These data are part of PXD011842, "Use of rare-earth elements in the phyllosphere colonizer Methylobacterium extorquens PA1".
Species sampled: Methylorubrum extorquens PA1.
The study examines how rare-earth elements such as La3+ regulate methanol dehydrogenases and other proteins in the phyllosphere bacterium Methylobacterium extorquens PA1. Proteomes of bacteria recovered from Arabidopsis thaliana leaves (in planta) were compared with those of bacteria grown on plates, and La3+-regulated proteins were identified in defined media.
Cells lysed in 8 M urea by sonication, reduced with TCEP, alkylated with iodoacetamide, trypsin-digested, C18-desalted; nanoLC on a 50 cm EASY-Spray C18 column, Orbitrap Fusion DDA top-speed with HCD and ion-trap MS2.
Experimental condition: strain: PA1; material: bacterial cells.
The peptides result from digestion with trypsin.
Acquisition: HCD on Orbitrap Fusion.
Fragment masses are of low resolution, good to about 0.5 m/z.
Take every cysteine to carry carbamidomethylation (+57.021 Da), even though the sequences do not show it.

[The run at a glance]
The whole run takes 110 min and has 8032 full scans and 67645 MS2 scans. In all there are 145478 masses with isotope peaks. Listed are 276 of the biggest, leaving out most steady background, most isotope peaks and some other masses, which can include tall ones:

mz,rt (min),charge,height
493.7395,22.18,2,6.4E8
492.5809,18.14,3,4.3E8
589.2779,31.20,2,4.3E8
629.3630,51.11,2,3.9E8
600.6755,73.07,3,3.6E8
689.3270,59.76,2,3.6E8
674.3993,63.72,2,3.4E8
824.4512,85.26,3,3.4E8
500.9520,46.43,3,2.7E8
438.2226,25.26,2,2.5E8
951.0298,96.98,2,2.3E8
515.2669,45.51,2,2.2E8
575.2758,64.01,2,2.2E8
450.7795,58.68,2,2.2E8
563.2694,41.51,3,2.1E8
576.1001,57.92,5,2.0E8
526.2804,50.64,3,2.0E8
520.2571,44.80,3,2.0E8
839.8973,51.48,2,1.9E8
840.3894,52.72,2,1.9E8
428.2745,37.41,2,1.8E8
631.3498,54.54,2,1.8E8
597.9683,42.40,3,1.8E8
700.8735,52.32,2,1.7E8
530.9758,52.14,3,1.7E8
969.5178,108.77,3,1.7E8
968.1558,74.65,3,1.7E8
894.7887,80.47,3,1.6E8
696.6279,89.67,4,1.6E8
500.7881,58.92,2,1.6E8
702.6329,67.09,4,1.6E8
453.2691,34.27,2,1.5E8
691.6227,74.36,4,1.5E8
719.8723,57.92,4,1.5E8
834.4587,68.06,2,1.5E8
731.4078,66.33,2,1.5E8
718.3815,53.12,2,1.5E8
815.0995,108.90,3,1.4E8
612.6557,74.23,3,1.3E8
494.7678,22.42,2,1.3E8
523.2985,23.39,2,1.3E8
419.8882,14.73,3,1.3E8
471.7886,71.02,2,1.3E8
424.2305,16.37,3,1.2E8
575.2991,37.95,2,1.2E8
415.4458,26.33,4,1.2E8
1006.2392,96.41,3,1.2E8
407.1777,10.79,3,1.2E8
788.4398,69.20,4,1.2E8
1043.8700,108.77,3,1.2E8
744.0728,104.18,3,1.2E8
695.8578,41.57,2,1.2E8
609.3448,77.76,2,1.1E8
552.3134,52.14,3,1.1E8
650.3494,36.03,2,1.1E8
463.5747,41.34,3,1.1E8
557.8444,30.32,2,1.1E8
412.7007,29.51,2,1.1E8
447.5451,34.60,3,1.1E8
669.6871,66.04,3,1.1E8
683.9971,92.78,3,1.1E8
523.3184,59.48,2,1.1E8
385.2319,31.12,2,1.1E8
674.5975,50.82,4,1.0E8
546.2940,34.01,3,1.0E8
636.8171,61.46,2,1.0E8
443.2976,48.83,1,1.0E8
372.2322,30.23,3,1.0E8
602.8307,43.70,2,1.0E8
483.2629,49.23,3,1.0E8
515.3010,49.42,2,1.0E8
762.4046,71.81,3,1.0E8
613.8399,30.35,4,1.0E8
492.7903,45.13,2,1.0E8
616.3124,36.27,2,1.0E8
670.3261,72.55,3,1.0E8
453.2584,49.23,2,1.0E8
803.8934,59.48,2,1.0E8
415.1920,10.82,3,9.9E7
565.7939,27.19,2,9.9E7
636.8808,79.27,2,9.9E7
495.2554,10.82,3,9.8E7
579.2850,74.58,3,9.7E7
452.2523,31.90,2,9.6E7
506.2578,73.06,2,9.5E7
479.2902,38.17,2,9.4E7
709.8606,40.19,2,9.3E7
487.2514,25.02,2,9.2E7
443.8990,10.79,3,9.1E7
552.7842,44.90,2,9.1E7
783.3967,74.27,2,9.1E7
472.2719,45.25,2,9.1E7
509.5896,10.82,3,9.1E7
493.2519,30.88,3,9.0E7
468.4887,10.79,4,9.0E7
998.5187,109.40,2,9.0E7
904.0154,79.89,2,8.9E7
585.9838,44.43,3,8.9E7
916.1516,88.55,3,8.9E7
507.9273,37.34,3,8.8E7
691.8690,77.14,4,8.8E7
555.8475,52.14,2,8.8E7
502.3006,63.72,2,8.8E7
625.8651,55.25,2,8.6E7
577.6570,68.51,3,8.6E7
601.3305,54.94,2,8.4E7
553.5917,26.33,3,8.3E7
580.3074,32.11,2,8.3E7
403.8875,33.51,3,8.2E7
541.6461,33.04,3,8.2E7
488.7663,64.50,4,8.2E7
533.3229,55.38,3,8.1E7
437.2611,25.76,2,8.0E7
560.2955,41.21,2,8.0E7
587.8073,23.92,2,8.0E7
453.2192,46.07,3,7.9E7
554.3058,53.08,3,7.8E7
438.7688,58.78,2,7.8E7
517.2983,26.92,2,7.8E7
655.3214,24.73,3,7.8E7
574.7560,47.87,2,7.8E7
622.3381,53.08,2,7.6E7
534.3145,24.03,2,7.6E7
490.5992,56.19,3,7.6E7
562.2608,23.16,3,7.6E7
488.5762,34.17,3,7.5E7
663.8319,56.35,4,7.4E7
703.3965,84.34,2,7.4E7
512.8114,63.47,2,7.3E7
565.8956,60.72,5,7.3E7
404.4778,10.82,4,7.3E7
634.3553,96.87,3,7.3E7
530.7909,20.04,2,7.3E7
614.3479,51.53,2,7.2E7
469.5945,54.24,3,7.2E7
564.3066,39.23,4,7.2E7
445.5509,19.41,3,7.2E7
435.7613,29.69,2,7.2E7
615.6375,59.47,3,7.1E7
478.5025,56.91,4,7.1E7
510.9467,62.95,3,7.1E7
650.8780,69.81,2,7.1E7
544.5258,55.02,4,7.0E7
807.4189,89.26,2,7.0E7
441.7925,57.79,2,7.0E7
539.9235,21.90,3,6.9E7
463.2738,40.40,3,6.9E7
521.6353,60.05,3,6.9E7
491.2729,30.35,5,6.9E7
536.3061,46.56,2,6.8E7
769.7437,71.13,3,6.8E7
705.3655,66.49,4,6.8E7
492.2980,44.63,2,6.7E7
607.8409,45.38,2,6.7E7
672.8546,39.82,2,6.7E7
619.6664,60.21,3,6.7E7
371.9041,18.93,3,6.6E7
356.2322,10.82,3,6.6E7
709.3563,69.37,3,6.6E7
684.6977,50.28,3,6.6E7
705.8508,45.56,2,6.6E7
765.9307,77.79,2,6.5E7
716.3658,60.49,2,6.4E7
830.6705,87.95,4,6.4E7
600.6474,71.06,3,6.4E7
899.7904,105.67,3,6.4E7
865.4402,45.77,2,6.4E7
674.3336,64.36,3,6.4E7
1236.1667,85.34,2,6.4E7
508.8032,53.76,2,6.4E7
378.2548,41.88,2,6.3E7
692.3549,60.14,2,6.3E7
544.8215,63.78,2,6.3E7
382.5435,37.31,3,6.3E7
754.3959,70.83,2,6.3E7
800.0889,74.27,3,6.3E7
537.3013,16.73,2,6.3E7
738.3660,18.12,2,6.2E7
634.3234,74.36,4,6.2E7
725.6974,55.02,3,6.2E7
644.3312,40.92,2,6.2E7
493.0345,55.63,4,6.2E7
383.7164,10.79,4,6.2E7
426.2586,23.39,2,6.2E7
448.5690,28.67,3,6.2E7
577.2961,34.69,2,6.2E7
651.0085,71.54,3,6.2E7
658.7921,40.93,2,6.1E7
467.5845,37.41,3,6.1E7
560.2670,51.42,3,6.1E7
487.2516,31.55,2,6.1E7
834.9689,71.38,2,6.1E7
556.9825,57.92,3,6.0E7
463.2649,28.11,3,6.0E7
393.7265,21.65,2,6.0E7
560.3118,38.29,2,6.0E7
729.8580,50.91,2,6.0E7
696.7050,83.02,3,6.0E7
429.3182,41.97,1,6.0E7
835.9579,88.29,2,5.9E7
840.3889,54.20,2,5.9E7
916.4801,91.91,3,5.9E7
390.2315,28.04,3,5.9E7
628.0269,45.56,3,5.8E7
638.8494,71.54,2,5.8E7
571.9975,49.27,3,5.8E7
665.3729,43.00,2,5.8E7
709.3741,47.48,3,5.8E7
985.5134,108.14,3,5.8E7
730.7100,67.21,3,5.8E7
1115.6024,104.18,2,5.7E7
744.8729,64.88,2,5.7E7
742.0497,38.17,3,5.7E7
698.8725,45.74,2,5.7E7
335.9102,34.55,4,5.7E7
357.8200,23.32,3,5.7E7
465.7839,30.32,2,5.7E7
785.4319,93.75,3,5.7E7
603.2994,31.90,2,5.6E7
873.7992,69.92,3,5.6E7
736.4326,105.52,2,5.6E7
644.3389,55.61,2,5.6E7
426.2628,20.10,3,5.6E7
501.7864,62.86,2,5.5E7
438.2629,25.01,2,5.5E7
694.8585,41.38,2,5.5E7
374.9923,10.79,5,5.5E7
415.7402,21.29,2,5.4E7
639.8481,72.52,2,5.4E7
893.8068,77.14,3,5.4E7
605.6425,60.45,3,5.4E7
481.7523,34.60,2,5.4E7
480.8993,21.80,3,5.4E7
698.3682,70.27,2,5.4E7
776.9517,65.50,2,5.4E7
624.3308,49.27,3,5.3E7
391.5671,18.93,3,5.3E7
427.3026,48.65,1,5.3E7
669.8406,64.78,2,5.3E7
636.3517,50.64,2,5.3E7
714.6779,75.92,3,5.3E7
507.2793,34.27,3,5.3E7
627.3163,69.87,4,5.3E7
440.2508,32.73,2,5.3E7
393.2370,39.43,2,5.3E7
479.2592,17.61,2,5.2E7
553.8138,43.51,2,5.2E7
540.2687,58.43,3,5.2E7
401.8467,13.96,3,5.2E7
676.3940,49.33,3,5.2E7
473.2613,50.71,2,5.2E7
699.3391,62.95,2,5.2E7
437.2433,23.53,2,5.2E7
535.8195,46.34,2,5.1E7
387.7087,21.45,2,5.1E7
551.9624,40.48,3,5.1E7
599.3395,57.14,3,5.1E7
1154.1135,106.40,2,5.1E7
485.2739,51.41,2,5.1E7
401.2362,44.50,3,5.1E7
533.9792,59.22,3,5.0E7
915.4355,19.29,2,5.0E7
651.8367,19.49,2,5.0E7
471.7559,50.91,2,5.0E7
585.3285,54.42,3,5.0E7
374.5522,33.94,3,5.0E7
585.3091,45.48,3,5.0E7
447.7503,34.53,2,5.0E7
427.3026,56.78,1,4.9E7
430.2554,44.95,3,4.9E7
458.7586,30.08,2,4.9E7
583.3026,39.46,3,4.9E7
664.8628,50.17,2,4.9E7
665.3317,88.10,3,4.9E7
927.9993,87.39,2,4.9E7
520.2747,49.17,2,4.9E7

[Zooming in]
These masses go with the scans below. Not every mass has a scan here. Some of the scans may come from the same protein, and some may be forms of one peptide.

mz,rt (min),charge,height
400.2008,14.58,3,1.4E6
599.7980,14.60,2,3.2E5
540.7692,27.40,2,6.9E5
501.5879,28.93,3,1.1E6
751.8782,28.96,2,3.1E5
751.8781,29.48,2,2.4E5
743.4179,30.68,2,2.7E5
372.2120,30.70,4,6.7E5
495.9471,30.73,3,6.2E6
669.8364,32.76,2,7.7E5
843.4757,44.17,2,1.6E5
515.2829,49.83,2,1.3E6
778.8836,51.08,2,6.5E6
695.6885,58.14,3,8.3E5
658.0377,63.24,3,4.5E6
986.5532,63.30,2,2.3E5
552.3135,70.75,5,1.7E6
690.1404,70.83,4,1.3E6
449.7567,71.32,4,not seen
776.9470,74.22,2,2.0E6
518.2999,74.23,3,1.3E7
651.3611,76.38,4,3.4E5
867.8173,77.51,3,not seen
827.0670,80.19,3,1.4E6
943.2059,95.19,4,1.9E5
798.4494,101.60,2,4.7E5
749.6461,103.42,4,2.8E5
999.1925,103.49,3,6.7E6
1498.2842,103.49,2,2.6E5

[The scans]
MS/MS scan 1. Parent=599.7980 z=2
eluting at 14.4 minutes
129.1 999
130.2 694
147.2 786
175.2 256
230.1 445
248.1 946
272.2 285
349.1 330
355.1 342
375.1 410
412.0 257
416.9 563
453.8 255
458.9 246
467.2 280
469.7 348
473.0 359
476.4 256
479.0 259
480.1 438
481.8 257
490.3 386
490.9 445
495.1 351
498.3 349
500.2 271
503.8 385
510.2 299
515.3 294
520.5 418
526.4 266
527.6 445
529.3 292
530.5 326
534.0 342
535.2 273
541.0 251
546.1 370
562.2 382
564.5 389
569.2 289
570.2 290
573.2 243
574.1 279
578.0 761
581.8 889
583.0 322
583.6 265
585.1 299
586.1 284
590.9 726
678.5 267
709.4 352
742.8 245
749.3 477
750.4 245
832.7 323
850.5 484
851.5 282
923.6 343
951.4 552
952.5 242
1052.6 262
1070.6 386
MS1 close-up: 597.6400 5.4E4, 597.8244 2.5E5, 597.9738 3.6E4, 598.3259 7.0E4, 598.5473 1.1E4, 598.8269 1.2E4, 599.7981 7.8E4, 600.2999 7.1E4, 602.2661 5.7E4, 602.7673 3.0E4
Candidates, best first:
1. AFRDMQTTTK [99%]
Ions assigned: 129.1 (y1-H2O) | 248.1 (y2) | 147.2 (y1) | 578.0 (y5) | 590.9 (prec-H2O++) | 951.4 (b8) | 850.5 (b7) | 749.3 (b6) | 490.9 (y8++) | 375.1 (b3) | 564.5 (y9++) | 490.3 (b4) | 709.4 (y6) | 349.1 (y3) | 851.5 (b7 iso1) | 1052.6 (b9) | 481.8 (y8-H2O++) | 476.4 (b8++) | 750.4 (b6 iso1) | 952.5 (b8 iso1)

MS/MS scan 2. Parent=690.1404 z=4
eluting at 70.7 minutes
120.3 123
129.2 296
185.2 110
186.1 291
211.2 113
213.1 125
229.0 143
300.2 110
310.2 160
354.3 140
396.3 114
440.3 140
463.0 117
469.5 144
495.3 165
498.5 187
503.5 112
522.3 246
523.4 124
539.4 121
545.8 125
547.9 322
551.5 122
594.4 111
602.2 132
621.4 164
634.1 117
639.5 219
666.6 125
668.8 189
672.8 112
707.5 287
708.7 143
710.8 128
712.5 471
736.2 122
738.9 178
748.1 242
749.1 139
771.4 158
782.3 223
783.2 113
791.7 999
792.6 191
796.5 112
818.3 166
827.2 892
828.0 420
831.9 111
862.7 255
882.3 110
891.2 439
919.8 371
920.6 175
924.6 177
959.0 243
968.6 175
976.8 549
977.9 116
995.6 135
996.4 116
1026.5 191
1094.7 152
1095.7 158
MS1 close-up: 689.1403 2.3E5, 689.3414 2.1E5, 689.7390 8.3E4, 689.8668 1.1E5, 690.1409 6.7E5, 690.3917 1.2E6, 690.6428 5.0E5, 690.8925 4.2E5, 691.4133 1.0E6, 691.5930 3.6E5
Candidates, best first:
1. GKPIVVLVNGGAASASEIVAGALQDHKR [99%]
Ions assigned: 791.7 (y15++) | 827.2 (y16++) | 976.8 (y20++) | 712.5 (y13++) | 891.2 (y18++) | 919.8 (y19++) | 547.9 (y10++) | 186.1 (b2) | 707.5 (b7) | 862.7 (y17++) | 748.1 (y14++) | 1026.5 (y21++) | 498.5 (y9++) | 924.6 (y8) | 495.3 (b5) | 1094.7 (y10) | 708.7 (b7 iso1) | 354.3 (b7++) | 440.3 (y3) | 995.6 (y9) | 463.0 (y8++) | 396.3 (b4) | 796.5 (y6) | 594.4 (b6)

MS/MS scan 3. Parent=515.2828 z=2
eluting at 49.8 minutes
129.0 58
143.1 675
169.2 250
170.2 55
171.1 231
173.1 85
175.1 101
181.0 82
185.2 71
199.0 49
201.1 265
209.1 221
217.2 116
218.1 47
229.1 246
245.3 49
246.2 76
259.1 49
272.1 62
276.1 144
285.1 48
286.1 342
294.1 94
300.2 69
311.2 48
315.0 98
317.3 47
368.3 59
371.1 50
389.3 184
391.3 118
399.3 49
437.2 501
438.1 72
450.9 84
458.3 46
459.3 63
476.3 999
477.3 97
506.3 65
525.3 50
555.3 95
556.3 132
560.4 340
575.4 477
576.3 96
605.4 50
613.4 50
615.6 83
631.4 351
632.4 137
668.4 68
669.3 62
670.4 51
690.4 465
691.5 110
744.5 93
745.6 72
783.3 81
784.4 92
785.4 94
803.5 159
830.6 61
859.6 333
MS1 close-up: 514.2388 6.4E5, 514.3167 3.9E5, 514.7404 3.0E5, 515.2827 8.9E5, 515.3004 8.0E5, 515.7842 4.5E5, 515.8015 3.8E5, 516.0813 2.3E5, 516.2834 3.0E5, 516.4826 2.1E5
Candidates, best first:
1. EPLDVSLTR [99%]
Ions assigned: 476.3 (y4) | 437.2 (b4-H2O) | 575.4 (y5) | 690.4 (y6) | 209.1 (b2-H2O) | 389.3 (y3) | 803.5 (y7) | 276.1 (y2) | 691.5 (y6 iso1) | 175.1 (y1) | 477.3 (y4 iso1) | 576.3 (y5 iso1) | 785.4 (y7-H2O) | 450.9 (y8++) | 438.1 (b4-H2O iso1) | 506.3 (prec-H2O++) | 459.3 (y4-NH3) | 613.4 (a6) | 259.1 (y2-NH3) | 199.0 (a2) | 458.3 (y4-H2O)

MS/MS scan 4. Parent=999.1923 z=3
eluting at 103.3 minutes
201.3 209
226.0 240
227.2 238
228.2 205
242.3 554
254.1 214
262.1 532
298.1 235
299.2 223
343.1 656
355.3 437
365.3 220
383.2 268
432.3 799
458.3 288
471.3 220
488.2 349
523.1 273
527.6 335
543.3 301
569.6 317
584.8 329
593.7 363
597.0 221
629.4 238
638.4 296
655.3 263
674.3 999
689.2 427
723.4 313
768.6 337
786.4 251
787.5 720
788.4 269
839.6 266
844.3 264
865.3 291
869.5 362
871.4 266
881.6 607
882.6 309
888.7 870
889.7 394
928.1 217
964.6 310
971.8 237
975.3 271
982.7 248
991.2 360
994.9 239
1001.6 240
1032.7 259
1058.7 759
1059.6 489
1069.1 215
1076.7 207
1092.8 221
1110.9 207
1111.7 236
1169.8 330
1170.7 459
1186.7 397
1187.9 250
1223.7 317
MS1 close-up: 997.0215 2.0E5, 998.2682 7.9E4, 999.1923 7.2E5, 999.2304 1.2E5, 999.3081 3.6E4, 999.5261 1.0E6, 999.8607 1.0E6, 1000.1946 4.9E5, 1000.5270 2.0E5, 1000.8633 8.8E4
Candidates, best first:
1. AGLLANDIITQIDEDQVQGLTLNQAVDK [99%]
Ions assigned: 674.3 (y6) | 888.7 (y8) | 432.3 (y4) | 1058.7 (y10) | 787.5 (y7) | 881.6 (b9) | 242.3 (b3) | 262.1 (y2) | 1059.6 (y10 iso1) | 355.3 (b4) | 1186.7 (y11) | 889.7 (y8 iso1) | 768.6 (b8) | 1223.7 (b12) | 964.6 (b10-H2O) | 882.6 (b9 iso1) | 638.4 (b7-NH3) | 788.4 (y7 iso1) | 655.3 (b7) | 1187.9 (y11 iso1) | 982.7 (b10) | 1001.6 (y9)

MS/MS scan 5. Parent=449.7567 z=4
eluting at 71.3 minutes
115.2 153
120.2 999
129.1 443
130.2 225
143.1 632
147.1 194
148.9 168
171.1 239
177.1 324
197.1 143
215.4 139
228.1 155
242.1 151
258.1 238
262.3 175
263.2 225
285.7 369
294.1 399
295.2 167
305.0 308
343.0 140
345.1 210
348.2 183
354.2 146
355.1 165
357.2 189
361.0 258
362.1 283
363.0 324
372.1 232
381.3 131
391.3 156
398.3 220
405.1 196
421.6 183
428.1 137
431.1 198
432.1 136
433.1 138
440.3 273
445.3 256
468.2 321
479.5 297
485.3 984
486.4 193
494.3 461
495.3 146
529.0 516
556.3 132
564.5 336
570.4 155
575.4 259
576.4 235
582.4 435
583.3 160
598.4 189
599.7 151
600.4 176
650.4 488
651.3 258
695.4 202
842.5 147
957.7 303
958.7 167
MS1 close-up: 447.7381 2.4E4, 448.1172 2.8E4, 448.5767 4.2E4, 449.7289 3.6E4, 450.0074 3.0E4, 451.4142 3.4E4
Candidates, best first:
1. DKQLIAAVDFLHGIQK [99%]
Ions assigned: 120.2 (immonium F) | 485.3 (b4) | 529.0 (y9++) | 129.1 (y1-H2O) | 582.4 (y5) | 564.5 (y10++) | 957.7 (y8) | 479.5 (y8++) | 445.3 (y4) | 258.1 (y2-NH3) | 372.1 (b3) | 695.4 (y6) | 147.1 (y1) | 486.4 (b4 iso1) | 598.4 (b5) | 958.7 (y8 iso1) | 355.1 (b3-NH3) | 583.3 (y5 iso1) | 599.7 (y11++) | 842.5 (y7) | 354.2 (b3-H2O)

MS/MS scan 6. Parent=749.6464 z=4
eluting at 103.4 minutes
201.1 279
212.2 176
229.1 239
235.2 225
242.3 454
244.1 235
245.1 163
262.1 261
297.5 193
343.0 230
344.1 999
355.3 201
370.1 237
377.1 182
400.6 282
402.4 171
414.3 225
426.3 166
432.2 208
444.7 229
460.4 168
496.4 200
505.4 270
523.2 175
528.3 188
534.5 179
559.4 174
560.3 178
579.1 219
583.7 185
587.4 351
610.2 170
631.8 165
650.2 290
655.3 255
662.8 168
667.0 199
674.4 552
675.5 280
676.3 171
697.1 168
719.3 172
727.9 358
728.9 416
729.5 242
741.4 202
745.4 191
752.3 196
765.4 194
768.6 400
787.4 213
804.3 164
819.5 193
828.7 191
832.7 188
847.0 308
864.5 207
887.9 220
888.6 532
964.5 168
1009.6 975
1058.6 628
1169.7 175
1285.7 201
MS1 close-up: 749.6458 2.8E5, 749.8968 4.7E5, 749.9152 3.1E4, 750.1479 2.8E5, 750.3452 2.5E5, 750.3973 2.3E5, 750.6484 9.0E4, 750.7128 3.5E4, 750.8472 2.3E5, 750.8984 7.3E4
The same neutral mass as scan 4, in a different charge state and at about the same time. The peaks in common include scan 4's b7, b8, y2, y4, y6, y7, y8 and y10.
Candidates, best first:
1. AGLLANDIITQIDEDQVQGLTLNQAVDK [99%]
Ions assigned: 1058.6 (y10) | 674.4 (y6) | 888.6 (y8) | 242.3 (b3) | 768.6 (b8) | 847.0 (b16-H2O++) | 675.5 (y6 iso1) | 262.1 (y2) | 655.3 (b7) | 414.3 (y4-H2O) | 787.4 (y7) | 432.2 (y4) | 864.5 (b9-NH3) | 355.3 (b4) | 1285.7 (y12 or y23++) | 765.4 (y14++) | 745.4 (prec-H2O++++) | 560.3 (y5) | 1169.7 (y11-NH3) | 964.5 (b10-H2O) | 426.3 (b5)

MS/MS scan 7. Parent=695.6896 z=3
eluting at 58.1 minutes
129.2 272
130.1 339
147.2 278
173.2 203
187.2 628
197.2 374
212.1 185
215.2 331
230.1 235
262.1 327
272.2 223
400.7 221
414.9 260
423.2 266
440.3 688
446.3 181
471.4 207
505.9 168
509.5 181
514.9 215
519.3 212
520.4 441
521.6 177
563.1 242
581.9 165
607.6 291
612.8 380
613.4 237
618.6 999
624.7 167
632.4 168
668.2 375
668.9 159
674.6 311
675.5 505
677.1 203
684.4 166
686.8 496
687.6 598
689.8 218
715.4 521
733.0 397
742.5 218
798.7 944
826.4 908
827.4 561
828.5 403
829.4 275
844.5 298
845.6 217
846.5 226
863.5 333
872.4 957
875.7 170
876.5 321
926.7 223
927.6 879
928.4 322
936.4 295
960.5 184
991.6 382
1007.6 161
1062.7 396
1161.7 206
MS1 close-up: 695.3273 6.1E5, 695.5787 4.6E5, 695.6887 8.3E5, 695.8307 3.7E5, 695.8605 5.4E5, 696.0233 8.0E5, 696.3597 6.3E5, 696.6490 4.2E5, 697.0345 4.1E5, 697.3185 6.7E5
Candidates, best first:
1. LTQFNEQTYDGLKTAIDK [99%]
Ions assigned: 872.4 (y15++) | 798.7 (y14++) | 187.2 (a2) | 675.5 (y6) | 612.8 (y11++) | 197.2 (b2-H2O) | 215.2 (b2) | 262.1 (y2) | 936.4 (y16++) | 147.2 (y1) | 129.2 (y1-H2O) | 423.2 (y8++) | 689.8 (prec-H2O+++) | 677.1 (y12++) | 960.5 (y9) | 446.3 (y4) | 581.9 (y15+++)

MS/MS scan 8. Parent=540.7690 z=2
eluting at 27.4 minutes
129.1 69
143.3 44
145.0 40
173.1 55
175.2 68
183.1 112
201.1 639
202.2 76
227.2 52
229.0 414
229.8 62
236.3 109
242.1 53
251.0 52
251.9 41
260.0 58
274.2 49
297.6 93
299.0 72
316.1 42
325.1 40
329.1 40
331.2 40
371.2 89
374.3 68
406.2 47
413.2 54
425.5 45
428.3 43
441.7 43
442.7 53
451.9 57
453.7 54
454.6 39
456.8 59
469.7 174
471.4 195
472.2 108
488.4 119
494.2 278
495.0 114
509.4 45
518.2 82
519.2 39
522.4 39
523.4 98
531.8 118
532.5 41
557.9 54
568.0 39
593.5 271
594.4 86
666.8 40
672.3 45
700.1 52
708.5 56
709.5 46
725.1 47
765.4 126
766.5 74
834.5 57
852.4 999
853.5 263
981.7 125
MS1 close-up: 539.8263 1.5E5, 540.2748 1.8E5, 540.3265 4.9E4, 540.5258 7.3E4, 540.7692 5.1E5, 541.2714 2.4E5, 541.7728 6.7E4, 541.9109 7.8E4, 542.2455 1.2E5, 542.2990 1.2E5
Candidates, best first:
1. VESGDVGYVR [99%]
Ions assigned: 852.4 (y8) | 201.1 (a2) | 229.0 (b2) | 494.2 (y4) | 593.5 (y5) | 853.5 (y8 iso1) | 765.4 (y7) | 981.7 (y9) | 488.4 (b5) | 531.8 (prec-H2O++) | 297.6 (y5++) | 594.4 (y5 iso1) | 766.5 (y7 iso1) | 175.2 (y1) | 834.5 (y8-H2O) | 274.2 (y2) | 316.1 (b3)

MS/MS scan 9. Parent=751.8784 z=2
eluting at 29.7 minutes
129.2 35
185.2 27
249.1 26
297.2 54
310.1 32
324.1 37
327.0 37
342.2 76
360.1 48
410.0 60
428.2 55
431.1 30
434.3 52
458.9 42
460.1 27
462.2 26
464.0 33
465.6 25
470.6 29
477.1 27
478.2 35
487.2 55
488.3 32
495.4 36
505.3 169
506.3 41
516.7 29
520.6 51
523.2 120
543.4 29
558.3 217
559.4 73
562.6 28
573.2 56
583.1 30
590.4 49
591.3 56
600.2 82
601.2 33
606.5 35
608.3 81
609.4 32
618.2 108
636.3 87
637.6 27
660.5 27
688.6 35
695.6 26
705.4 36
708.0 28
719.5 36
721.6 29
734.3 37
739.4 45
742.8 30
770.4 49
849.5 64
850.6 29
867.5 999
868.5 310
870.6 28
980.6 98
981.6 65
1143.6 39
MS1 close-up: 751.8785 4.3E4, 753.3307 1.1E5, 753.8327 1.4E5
Candidates, best first:
1. GGSSAYIPPDPAKDK [90%]
Ions assigned: 867.5 (y8) | 868.5 (y8 iso1) | 558.3 (y5) | 505.3 (b6-H2O) | 523.2 (b6) | 618.2 (b7-H2O) | 980.6 (y9) | 636.3 (b7) | 608.3 (a7 or y11++) | 342.2 (b5-H2O) | 559.4 (y5 iso1) | 981.6 (y9 iso1) | 849.5 (y8-H2O) | 434.3 (y8++) | 770.4 (y7) | 506.3 (b6-H2O iso1) | 1143.6 (y10) | 705.4 (a8) | 129.2 (y1-H2O) | 850.6 (y8-H2O iso1)

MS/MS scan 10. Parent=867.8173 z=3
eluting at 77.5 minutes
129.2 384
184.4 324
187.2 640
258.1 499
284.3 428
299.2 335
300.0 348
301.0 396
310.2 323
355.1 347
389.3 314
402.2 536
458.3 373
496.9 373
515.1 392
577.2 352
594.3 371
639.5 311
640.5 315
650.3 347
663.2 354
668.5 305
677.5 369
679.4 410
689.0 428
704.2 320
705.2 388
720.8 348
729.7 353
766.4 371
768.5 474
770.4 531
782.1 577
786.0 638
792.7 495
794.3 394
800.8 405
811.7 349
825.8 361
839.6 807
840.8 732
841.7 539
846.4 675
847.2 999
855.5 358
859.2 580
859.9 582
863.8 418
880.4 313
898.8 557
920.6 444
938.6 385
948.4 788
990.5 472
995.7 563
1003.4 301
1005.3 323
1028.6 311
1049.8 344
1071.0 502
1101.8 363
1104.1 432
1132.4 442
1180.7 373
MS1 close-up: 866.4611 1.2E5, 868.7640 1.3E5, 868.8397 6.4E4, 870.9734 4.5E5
Compared with scan 2, this peptide measures about 156.10 Da lighter. Moved by the same mass: scan 2's y3 to 284.3 (y2 here), y6 to 640.5 (y5 here), y8 to 768.5 (y7 here), y9 to 839.6 (y8 here), y10 to 938.6 (y9 here).
Candidates, best first:
1. GKPIVVLVNGGAASASEIVAGALQDHK [90%]
Ions assigned: 839.6 (y8) | 948.4 (y20++) | 898.8 (y19++) | 768.5 (y7) | 920.6 (b9) | 1104.1 (y23++) | 284.3 (y2) | 938.6 (y9) | 129.2 (y1-H2O) | 1180.7 (y11) | 640.5 (y5)

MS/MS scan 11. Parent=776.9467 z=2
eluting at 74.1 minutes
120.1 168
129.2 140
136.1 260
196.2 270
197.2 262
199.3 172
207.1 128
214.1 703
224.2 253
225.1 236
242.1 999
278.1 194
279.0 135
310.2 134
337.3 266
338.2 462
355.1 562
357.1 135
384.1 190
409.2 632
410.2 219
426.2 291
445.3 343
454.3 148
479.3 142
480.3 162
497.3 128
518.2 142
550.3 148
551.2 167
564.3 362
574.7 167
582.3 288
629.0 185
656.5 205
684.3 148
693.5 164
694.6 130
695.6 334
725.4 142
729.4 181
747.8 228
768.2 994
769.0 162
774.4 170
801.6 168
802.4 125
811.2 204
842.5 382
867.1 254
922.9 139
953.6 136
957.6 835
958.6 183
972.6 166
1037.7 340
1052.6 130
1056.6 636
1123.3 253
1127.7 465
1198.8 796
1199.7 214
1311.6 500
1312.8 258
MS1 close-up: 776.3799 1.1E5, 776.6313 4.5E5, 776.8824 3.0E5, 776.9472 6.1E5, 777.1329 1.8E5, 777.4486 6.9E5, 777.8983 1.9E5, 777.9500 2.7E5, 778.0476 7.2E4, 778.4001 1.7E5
Against scan 5, the neutral mass is about 243.12 Da lighter. Recurring here: scan 5's y4, y5, y6, y7 and y8. Shifted by that mass: that scan's b4 to 242.1 (b2 here), b5 to 355.1 (b3 here).
Candidates, best first:
1. QLIAAVDFLHGIQK [99%]
Ions assigned: 242.1 (b2) | 768.2 (prec-H2O++) | 957.6 (y8) | 1198.8 (y11) | 214.1 (a2) | 1056.6 (y9) | 409.2 (b4-NH3) | 355.1 (b3) | 1311.6 (y12) | 1127.7 (y10) | 338.2 (b3-NH3) | 842.5 (y7) | 564.3 (y5-H2O or y10++) | 445.3 (y4) | 695.6 (y6) | 426.2 (b4) | 582.3 (y5) | 337.3 (b3-H2O) | 1312.8 (y12 iso1) | 224.2 (b2-H2O) | 410.2 (b4-NH3 iso1) | 1199.7 (y11 iso1) | 656.5 (y12++) | 958.6 (y8 iso1) | 120.1 (immonium F) | 693.5 (b7-H2O) | 480.3 (b5-NH3) | 479.3 (b5-H2O or y8++) | 129.2 (y1-H2O) | 953.6 (b9-H2O) | 497.3 (b5)

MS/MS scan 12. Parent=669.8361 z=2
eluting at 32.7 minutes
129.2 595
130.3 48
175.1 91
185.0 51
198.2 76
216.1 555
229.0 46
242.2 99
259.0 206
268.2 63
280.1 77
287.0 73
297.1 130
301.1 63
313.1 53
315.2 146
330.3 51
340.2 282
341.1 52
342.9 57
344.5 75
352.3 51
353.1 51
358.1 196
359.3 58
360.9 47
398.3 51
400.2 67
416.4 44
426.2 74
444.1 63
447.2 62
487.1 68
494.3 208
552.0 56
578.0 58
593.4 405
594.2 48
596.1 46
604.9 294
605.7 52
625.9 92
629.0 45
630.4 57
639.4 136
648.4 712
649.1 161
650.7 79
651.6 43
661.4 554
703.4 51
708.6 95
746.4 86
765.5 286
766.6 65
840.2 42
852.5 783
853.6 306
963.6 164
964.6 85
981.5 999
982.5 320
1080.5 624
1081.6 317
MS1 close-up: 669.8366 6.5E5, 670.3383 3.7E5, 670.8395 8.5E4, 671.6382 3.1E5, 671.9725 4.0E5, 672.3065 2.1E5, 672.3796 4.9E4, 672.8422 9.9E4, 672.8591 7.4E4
Against scan 8, the neutral mass is about 258.13 Da heavier. Recurring here: scan 8's y1, y4, y5, y7, y8 and y9. Moved by the same mass: scan 8's b5 to 746.4 (b7 here).
Candidates, best first:
1. [Carbamyl]-SKVESGDVGYVR [70%]
2. SK[Carbamyl]VESGDVGYVR [5%]
Positional isomers that this scan does not fully resolve.
Ions assigned (best match): 981.5 (y9) | 852.5 (y8) | 1080.5 (y10) | 593.4 (y5) | 982.5 (y9 iso1) | 1081.6 (y10 iso1) | 853.6 (y8 iso1) | 604.9 (y11++) | 765.5 (y7) | 340.2 (b3-H2O) | 494.3 (y4) | 358.1 (b3) | 963.6 (y9-H2O) | 242.2 (b2-NH3) | 708.6 (y6) | 175.1 (y1) | 746.4 (b7) | 964.6 (y9-H2O iso1) | 766.6 (y7 iso1) | 359.3 (b3 iso1) | 330.3 (a3)

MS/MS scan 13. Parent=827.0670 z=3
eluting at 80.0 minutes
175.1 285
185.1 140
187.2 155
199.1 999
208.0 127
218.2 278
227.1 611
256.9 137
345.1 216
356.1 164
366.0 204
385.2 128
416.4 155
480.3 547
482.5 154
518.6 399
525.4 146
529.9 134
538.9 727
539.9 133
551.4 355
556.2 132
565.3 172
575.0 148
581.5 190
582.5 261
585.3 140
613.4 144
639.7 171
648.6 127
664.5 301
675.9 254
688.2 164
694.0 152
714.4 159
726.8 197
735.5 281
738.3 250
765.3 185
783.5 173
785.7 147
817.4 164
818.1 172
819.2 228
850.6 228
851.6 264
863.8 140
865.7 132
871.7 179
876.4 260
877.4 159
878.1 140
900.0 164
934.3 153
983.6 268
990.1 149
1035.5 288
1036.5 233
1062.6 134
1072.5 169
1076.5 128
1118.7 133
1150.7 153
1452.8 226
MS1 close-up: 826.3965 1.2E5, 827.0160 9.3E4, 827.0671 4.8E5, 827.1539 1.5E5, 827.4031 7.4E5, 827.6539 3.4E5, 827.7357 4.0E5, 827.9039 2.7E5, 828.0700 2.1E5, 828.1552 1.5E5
Candidates, best first:
1. LIESAVNGMLTSLDPHSSYMDAK [99%]
Ions assigned: 199.1 (a2) | 227.1 (b2) | 518.6 (y9++) | 1035.5 (y9) | 218.2 (y2) | 983.6 (y18++) | 675.9 (y12++) | 1036.5 (y9 iso1) | 726.8 (y13++) | 565.3 (b11++) | 356.1 (b3) | 714.4 (y6) | 1150.7 (y10) | 934.3 (y17++) | 613.4 (b6) | 585.3 (a6 or y16+++) | 1062.6 (y20++)

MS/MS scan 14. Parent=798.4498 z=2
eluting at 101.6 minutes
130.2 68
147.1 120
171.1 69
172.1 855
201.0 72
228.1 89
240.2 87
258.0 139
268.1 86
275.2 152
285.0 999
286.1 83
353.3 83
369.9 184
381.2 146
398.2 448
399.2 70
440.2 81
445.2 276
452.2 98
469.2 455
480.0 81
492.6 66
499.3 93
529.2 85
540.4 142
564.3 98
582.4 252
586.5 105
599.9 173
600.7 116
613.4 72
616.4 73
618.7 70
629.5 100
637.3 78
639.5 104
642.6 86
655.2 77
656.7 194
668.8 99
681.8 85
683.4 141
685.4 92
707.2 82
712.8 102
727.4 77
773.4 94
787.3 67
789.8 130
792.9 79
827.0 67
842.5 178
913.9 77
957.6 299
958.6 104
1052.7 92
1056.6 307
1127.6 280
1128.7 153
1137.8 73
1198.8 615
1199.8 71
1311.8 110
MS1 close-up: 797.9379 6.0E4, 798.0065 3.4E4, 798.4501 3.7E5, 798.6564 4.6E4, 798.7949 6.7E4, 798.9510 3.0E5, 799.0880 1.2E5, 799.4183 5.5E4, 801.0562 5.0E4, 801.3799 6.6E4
Against scan 11, this peptide measures about 43.01 Da heavier. Shared peaks include scan 11's y5, y7, y8, y9, y10, y11, y12 and y12++. Moved by the same mass: that scan's b2 to 285.0, b3 to 398.2, b4 to 469.2, b5 to 540.4.
Candidates, best first:
1. [Carbamyl]-QLIAAVDFLHGIQK [90%]
Ions assigned: 285.0 (b2) | 172.1 (b1) | 1198.8 (y11) | 469.2 (b4) | 398.2 (b3) | 1056.6 (y9) | 957.6 (y8) | 1127.6 (y10) | 445.2 (y4) | 582.4 (y5) | 656.7 (y12++) | 842.5 (y7) | 599.9 (y11++) | 1128.7 (y10 iso1) | 275.2 (y2) | 381.2 (b3-NH3) | 540.4 (b5) | 147.1 (y1) | 1311.8 (y12) | 958.6 (y8 iso1) | 639.5 (b6) | 712.8 (y13++) | 452.2 (b4-NH3) | 564.3 (y5-H2O or y10++) | 268.1 (b2-NH3) | 1199.8 (y11 iso1) | 399.2 (b3 iso1) | 130.2 (y1-NH3)

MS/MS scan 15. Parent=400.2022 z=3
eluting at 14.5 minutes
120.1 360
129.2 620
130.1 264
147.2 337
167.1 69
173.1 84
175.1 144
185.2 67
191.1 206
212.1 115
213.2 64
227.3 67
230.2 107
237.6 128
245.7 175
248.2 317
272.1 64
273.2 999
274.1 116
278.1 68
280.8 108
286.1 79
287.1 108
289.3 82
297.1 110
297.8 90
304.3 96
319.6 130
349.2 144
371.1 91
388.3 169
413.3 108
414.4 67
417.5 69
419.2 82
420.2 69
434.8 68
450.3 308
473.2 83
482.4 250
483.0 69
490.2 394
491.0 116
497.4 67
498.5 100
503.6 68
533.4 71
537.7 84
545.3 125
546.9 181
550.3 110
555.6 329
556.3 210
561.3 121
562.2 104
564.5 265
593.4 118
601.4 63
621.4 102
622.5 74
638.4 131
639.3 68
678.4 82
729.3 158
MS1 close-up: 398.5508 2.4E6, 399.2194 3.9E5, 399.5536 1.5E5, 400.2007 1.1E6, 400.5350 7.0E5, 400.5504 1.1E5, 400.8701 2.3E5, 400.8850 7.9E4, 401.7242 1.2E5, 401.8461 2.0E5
The same neutral mass as scan 1, in a different charge state and at about the same time. Shared peaks include scan 1's b4, y1, y2, y3 and y9++.
Candidates, best first:
1. AFRDMQTTTK [99%]
Ions assigned: 129.2 (y1-H2O) | 490.2 (b4) | 120.1 (immonium F) | 147.2 (y1) | 248.2 (y2) | 450.3 (y4) | 564.5 (y9++) | 191.1 (a2) | 245.7 (b4++) | 175.1 (y3++) | 349.2 (y3) | 561.3 (y5-NH3) | 230.2 (y2-H2O)

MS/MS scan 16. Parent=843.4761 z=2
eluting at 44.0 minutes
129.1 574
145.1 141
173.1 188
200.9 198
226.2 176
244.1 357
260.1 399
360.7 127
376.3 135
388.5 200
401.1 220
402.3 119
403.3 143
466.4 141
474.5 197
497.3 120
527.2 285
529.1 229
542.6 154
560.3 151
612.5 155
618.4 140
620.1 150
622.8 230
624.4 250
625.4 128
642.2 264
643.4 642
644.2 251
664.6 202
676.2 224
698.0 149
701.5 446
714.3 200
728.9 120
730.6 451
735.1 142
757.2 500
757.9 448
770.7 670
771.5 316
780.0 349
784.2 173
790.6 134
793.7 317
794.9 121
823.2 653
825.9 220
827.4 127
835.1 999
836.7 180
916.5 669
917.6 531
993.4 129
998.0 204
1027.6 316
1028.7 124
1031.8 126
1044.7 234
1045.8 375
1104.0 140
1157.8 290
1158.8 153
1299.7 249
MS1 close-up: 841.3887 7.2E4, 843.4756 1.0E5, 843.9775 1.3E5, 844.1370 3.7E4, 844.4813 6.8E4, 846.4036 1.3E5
Candidates, best first:
1. TAIDKLQGEIGGDKLK [99%]
Ions assigned: 770.7 (b7 or b15++) | 916.5 (y9) | 643.4 (y12++) | 129.1 (y1-H2O) | 730.6 (y7) | 757.9 (y14++) | 260.1 (y2) | 1157.8 (y11) | 624.4 (b6-H2O) | 1044.7 (y10) | 401.1 (b4) | 388.5 (y3) | 173.1 (b2) | 1158.8 (y11 iso1) | 560.3 (y5) | 145.1 (a2) | 827.4 (b8)

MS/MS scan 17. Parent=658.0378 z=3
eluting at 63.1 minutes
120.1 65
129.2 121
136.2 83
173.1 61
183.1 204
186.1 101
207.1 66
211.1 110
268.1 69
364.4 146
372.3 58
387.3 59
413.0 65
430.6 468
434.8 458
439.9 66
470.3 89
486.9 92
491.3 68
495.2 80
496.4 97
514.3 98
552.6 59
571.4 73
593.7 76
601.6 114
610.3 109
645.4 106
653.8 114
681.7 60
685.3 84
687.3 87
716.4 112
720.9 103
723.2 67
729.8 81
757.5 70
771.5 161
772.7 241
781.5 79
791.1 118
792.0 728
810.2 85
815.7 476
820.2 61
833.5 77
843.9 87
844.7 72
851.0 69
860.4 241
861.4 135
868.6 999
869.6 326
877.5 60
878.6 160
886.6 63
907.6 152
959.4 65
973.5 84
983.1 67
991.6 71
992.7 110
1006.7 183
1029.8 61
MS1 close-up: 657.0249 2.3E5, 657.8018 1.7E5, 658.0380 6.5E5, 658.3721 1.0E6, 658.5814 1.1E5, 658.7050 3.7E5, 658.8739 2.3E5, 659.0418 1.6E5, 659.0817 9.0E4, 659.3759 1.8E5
Candidates, best first:
1. SFGKGSVQSIIPLGGQGALR [90%]
Ions assigned: 868.6 (y9) | 434.8 (y9++) | 860.4 (b9-H2O or y18-H2O++) | 771.5 (y8) | 878.6 (b9) | 601.6 (b12++ or y6) | 645.4 (b7-H2O) | 496.4 (b10++) | 973.5 (b10-H2O) | 991.6 (b10) | 491.3 (y10++) | 207.1 (a2) | 439.9 (b9++) | 120.1 (immonium F)

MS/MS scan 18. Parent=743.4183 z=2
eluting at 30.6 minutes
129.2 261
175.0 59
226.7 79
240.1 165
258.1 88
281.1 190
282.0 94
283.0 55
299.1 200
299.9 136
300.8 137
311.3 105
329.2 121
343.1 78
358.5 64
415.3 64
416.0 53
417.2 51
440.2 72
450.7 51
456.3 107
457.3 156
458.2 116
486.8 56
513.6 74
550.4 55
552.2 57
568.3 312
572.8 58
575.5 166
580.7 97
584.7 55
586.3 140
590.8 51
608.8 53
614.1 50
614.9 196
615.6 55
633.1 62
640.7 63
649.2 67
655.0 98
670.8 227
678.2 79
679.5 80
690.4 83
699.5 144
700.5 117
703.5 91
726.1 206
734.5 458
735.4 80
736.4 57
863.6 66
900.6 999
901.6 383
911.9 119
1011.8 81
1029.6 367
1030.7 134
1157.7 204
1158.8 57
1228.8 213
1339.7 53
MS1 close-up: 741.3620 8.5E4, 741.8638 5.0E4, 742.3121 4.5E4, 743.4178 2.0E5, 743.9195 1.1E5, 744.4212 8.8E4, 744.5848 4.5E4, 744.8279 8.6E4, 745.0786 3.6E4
Compared with scan 3, the neutral mass is about 456.27 Da heavier. The peaks in common include that scan's y1, y5 and y6. Shifted by that mass, divided by the ion's charge: scan 3's y8++ to 679.5 (y12++ here).
Candidates, best first:
1. KEAKEPLDVSLTR [99%]
Ions assigned: 900.6 (y8) | 734.5 (prec-H2O++) | 901.6 (y8 iso1) | 1029.6 (y9) | 568.3 (b5-H2O) | 1228.8 (y11) | 1157.7 (y10) | 614.9 (y11++) | 575.5 (y5) | 240.1 (b2-H2O) | 457.3 (b4) | 586.3 (b5) | 1030.7 (y9 iso1) | 329.2 (b3) | 456.3 (b8++) | 311.3 (b3-H2O) | 258.1 (b2) | 690.4 (y6) | 679.5 (y12++) | 440.2 (b4-NH3) | 175.0 (y1) | 1158.8 (y10 iso1) | 1339.7 (y12-H2O)

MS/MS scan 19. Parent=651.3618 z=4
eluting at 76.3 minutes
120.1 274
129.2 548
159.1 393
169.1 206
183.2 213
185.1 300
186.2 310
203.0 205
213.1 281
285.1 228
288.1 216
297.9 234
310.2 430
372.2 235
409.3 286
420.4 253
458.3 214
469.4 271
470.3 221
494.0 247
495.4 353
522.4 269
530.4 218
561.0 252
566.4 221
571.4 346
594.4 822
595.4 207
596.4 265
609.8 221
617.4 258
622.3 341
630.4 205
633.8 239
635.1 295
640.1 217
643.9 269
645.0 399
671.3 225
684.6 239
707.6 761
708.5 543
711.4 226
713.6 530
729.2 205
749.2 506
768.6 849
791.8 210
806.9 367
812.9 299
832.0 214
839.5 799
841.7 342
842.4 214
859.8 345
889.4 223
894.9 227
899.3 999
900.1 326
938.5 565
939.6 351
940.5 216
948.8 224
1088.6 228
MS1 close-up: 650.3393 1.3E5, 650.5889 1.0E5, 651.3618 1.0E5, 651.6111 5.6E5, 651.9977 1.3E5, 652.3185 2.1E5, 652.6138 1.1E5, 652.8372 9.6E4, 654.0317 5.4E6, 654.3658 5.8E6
Relative to scan 10, the neutral mass is about 0.99 Da heavier. Shared peaks include that scan's y7, y8, y9, y19++ and y20++.
Candidates, best first:
1. GKPIVVLVN[Deamidated]GGAASASEIVAGALQDHK [90%]
Ions assigned: 899.3 (y19++) | 768.6 (y7) | 594.4 (b6) | 839.5 (y8) | 707.6 (b7) | 938.5 (y9) | 129.2 (y1-H2O) | 713.6 (y14++) | 749.2 (y15++) | 495.4 (b5) | 939.6 (y9 iso1) | 841.7 (y18++) | 186.2 (b2) | 812.9 (y17++) | 420.4 (y8++) | 297.9 (b6++) | 711.4 (y6) | 948.8 (y20++) | 595.4 (b6 iso1)

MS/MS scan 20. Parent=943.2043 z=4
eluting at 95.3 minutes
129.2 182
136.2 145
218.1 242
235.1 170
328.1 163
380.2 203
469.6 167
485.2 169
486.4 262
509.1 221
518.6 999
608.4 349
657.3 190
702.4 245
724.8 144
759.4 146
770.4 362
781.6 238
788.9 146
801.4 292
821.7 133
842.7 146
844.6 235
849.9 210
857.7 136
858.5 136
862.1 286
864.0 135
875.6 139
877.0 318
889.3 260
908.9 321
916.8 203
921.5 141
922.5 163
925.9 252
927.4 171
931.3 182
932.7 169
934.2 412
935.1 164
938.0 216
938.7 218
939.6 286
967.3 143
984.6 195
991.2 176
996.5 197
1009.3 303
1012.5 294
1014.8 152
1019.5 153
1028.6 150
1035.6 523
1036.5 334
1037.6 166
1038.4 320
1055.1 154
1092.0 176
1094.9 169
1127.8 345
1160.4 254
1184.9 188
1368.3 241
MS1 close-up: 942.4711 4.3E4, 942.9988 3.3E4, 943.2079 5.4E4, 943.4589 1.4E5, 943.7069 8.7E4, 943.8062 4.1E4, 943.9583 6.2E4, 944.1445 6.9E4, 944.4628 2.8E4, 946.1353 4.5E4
Relative to scan 13, the neutral mass is about 1290.61 Da heavier. Recurring here: that scan's y2, y9, y9++ and y17++.
Candidates, best first:
1. TDYVEKPEEAKLIESAVN[Deamidated]GMLTSLDPHSSYMDAK [70%]
2. TDYVEKPEEAKLIESAVNGMLTSLDPHSSYMDAK with an M+1 precursor [10%]
Either deamidation, or the instrument picked a heavier isotope.
Ions assigned (best match): 518.6 (y9++) | 1035.6 (y9) | 934.2 (y17++) | 608.4 (b5) | 1127.8 (y21++) | 1036.5 (y9 iso1) | 1038.4 (b19++) | 877.0 (y16++) | 1009.3 (b18++) | 1012.5 (y28+++) | 801.4 (y7) | 1160.4 (b21++) | 702.4 (b12++) | 218.1 (y2) | 1368.3 (b25++) | 380.2 (b3) | 129.2 (y1-H2O) | 1019.5 (y19++) | 136.2 (immonium Y) | 921.5 (y8-NH3)

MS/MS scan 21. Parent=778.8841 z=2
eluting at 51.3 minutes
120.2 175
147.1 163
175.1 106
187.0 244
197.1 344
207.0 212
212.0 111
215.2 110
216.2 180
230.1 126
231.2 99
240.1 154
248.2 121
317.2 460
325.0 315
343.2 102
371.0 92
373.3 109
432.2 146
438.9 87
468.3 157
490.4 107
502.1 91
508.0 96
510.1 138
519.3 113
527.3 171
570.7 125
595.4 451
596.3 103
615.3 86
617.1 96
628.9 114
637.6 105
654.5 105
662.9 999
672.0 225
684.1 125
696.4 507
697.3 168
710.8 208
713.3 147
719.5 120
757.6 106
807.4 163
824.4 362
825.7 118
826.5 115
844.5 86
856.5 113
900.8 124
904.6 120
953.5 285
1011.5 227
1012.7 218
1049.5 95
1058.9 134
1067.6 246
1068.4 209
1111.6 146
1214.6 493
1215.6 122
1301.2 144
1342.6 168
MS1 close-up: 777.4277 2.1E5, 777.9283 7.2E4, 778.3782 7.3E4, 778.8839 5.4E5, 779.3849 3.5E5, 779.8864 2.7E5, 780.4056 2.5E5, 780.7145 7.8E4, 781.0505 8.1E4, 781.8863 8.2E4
Relative to scan 7, this peptide measures about 528.29 Da lighter. Shared peaks include scan 7's b2 and y1. Moved by the same mass, divided by the ion's charge: scan 7's y9 to 432.2 (y4 here), y16++ to 672.0 (y11++ here).
Candidates, best first:
1. LTQFNEQTYDGLK [99%]
Ions assigned: 662.9 (y11-H2O++) | 696.4 (y6) | 1214.6 (y10) | 317.2 (y3) | 595.4 (y5) | 824.4 (y7) | 197.1 (b2-H2O) | 953.5 (y8) | 1067.6 (y9) | 672.0 (y11++) | 120.2 (immonium F) | 1342.6 (y11) | 697.3 (y6 iso1) | 807.4 (y7-NH3) | 147.1 (y1) | 432.2 (y4) | 1215.6 (y10 iso1) | 215.2 (b2) | 490.4 (b4) | 596.3 (y5 iso1) | 343.2 (b3)

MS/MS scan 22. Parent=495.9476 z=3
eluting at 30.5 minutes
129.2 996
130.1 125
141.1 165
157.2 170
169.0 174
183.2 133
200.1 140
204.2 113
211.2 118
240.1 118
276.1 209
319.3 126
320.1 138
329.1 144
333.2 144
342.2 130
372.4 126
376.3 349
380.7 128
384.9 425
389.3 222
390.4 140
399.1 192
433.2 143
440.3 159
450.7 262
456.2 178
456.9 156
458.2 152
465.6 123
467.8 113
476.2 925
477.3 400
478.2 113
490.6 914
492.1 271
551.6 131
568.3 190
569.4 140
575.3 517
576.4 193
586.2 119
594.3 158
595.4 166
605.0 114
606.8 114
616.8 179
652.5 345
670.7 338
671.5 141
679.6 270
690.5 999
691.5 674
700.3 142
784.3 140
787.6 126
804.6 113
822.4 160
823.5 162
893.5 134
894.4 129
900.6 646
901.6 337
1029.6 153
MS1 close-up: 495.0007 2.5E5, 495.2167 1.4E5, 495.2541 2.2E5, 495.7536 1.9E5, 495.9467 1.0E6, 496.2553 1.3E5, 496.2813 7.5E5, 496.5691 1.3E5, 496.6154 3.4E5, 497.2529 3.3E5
The same neutral mass as scan 18, at another charge and at about the same time. The peaks in common include that scan's b3, b5, b8++, y5, y6, y8, y9 and y12++.
Candidates, best first:
1. KEAKEPLDVSLTR [99%]
Ions assigned: 690.5 (y6) | 476.2 (y4) | 900.6 (y8) | 575.3 (y5) | 477.3 (y4 iso1) | 901.6 (y8 iso1) | 679.6 (y12++) | 450.7 (y8++) | 389.3 (y3) | 276.1 (y2) | 576.4 (y5 iso1) | 399.1 (b7++) | 568.3 (b5-H2O) | 456.2 (b8++) | 440.3 (b4-NH3) | 1029.6 (y9) | 458.2 (y4-H2O) | 329.1 (b3) | 893.5 (b8-H2O) | 342.2 (b6++) | 586.2 (b5) | 240.1 (b2-H2O)

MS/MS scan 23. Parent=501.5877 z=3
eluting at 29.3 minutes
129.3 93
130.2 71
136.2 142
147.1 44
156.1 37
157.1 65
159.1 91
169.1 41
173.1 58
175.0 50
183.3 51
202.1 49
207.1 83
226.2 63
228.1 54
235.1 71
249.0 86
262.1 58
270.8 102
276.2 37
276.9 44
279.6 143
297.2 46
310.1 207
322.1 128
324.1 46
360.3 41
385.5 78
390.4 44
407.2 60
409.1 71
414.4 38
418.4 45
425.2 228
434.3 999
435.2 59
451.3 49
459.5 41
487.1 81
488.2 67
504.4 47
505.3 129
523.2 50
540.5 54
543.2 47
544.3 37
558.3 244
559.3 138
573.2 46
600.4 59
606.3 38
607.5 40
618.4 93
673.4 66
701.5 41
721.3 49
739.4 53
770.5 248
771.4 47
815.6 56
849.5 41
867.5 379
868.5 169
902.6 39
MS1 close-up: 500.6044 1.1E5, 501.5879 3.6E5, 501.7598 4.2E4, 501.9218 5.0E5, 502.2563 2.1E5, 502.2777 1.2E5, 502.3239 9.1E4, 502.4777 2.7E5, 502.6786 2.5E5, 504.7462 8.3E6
The same neutral mass as scan 9, at another charge and at about the same time. The peaks in common include that scan's b6, y5, y7, y8 and y8++.
Candidates, best first:
1. GGSSAYIPPDPAKDK [99%]
Ions assigned: 434.3 (y8++) | 867.5 (y8) | 770.5 (y7) | 558.3 (y5) | 425.2 (y8-H2O++) | 868.5 (y8 iso1) | 279.6 (y5++) | 136.2 (immonium Y) | 505.3 (b6-H2O) | 129.3 (y1-H2O) | 673.4 (y6) | 262.1 (y2) | 523.2 (b6) | 202.1 (b3) | 771.4 (y7 iso1) | 390.4 (y3) | 147.1 (y1) | 360.3 (b5)

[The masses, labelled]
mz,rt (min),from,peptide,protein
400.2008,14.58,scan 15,AFRDMQTTTK,Peptidase S41 (A0A1S1NZK6)
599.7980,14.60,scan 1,AFRDMQTTTK,Peptidase S41 (A0A1S1NZK6)
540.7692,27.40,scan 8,VESGDVGYVR,Peptidase S41 (A0A1S1NZK6)
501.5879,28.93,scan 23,GGSSAYIPPDPAKDK,Peptidase S41 (A0A1S1NZK6)
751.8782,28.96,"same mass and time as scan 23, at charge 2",GGSSAYIPPDPAKDK,Peptidase S41 (A0A1S1NZK6)
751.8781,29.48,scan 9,GGSSAYIPPDPAKDK,Peptidase S41 (A0A1S1NZK6)
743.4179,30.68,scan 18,KEAKEPLDVSLTR,Peptidase S41 (A0A1S1NZK6)
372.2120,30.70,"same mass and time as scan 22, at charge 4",KEAKEPLDVSLTR,Peptidase S41 (A0A1S1NZK6)
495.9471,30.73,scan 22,KEAKEPLDVSLTR,Peptidase S41 (A0A1S1NZK6)
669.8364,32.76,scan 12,[Carbamyl]-SKVESGDVGYVR (uncertain),"Peptidase S41 (A0A1S1NZK6), if the peptide is right"
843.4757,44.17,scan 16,TAIDKLQGEIGGDKLK,Peptidase S41 (A0A1S1NZK6)
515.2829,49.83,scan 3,EPLDVSLTR,Peptidase S41 (A0A1S1NZK6)
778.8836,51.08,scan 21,LTQFNEQTYDGLK,Peptidase S41 (A0A1S1NZK6)
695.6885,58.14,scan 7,LTQFNEQTYDGLKTAIDK,Peptidase S41 (A0A1S1NZK6)
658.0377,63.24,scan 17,SFGKGSVQSIIPLGGQGALR,Peptidase S41 (A0A1S1NZK6)
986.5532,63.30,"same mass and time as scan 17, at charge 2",SFGKGSVQSIIPLGGQGALR,Peptidase S41 (A0A1S1NZK6)
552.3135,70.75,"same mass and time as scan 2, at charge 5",GKPIVVLVNGGAASASEIVAGALQDHKR,Peptidase S41 (A0A1S1NZK6)
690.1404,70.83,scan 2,GKPIVVLVNGGAASASEIVAGALQDHKR,Peptidase S41 (A0A1S1NZK6)
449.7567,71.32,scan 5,DKQLIAAVDFLHGIQK,Peptidase S41 (A0A1S1NZK6)
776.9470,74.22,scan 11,QLIAAVDFLHGIQK,Peptidase S41 (A0A1S1NZK6)
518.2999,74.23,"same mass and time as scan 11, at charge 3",QLIAAVDFLHGIQK,Peptidase S41 (A0A1S1NZK6)
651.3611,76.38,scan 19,GKPIVVLVN[Deamidated]GGAASASEIVAGALQDHK,Peptidase S41 (A0A1S1NZK6)
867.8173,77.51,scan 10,GKPIVVLVNGGAASASEIVAGALQDHK,Peptidase S41 (A0A1S1NZK6)
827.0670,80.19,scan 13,LIESAVNGMLTSLDPHSSYMDAK,Peptidase S41 (A0A1S1NZK6)
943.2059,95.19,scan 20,TDYVEKPEEAKLIESAVN[Deamidated]GMLTSLDPHSSYMDAK (uncertain),"Peptidase S41 (A0A1S1NZK6), if the peptide is right"
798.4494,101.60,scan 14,[Carbamyl]-QLIAAVDFLHGIQK,Peptidase S41 (A0A1S1NZK6)
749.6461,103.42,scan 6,AGLLANDIITQIDEDQVQGLTLNQAVDK,Peptidase S41 (A0A1S1NZK6)
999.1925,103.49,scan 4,AGLLANDIITQIDEDQVQGLTLNQAVDK,Peptidase S41 (A0A1S1NZK6)
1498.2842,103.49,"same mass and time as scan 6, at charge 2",AGLLANDIITQIDEDQVQGLTLNQAVDK,Peptidase S41 (A0A1S1NZK6)

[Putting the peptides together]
- Scans 1, 2, 3, 4, 5, 6, 7, 8, 9, 10, 11, 13, 14, 15, 16, 17, 18, 19, 21, 22 and 23: 15 peptides of Peptidase S41 (BK022_26465, A0A1S1NZK6, Methylorubrum extorquens). These scans cover residues 66-98, 129-156, 172-184, 196-234, 288-315, 323-342 and 400-428 of its 440 residues. Scans 12 and 20 may belong here too.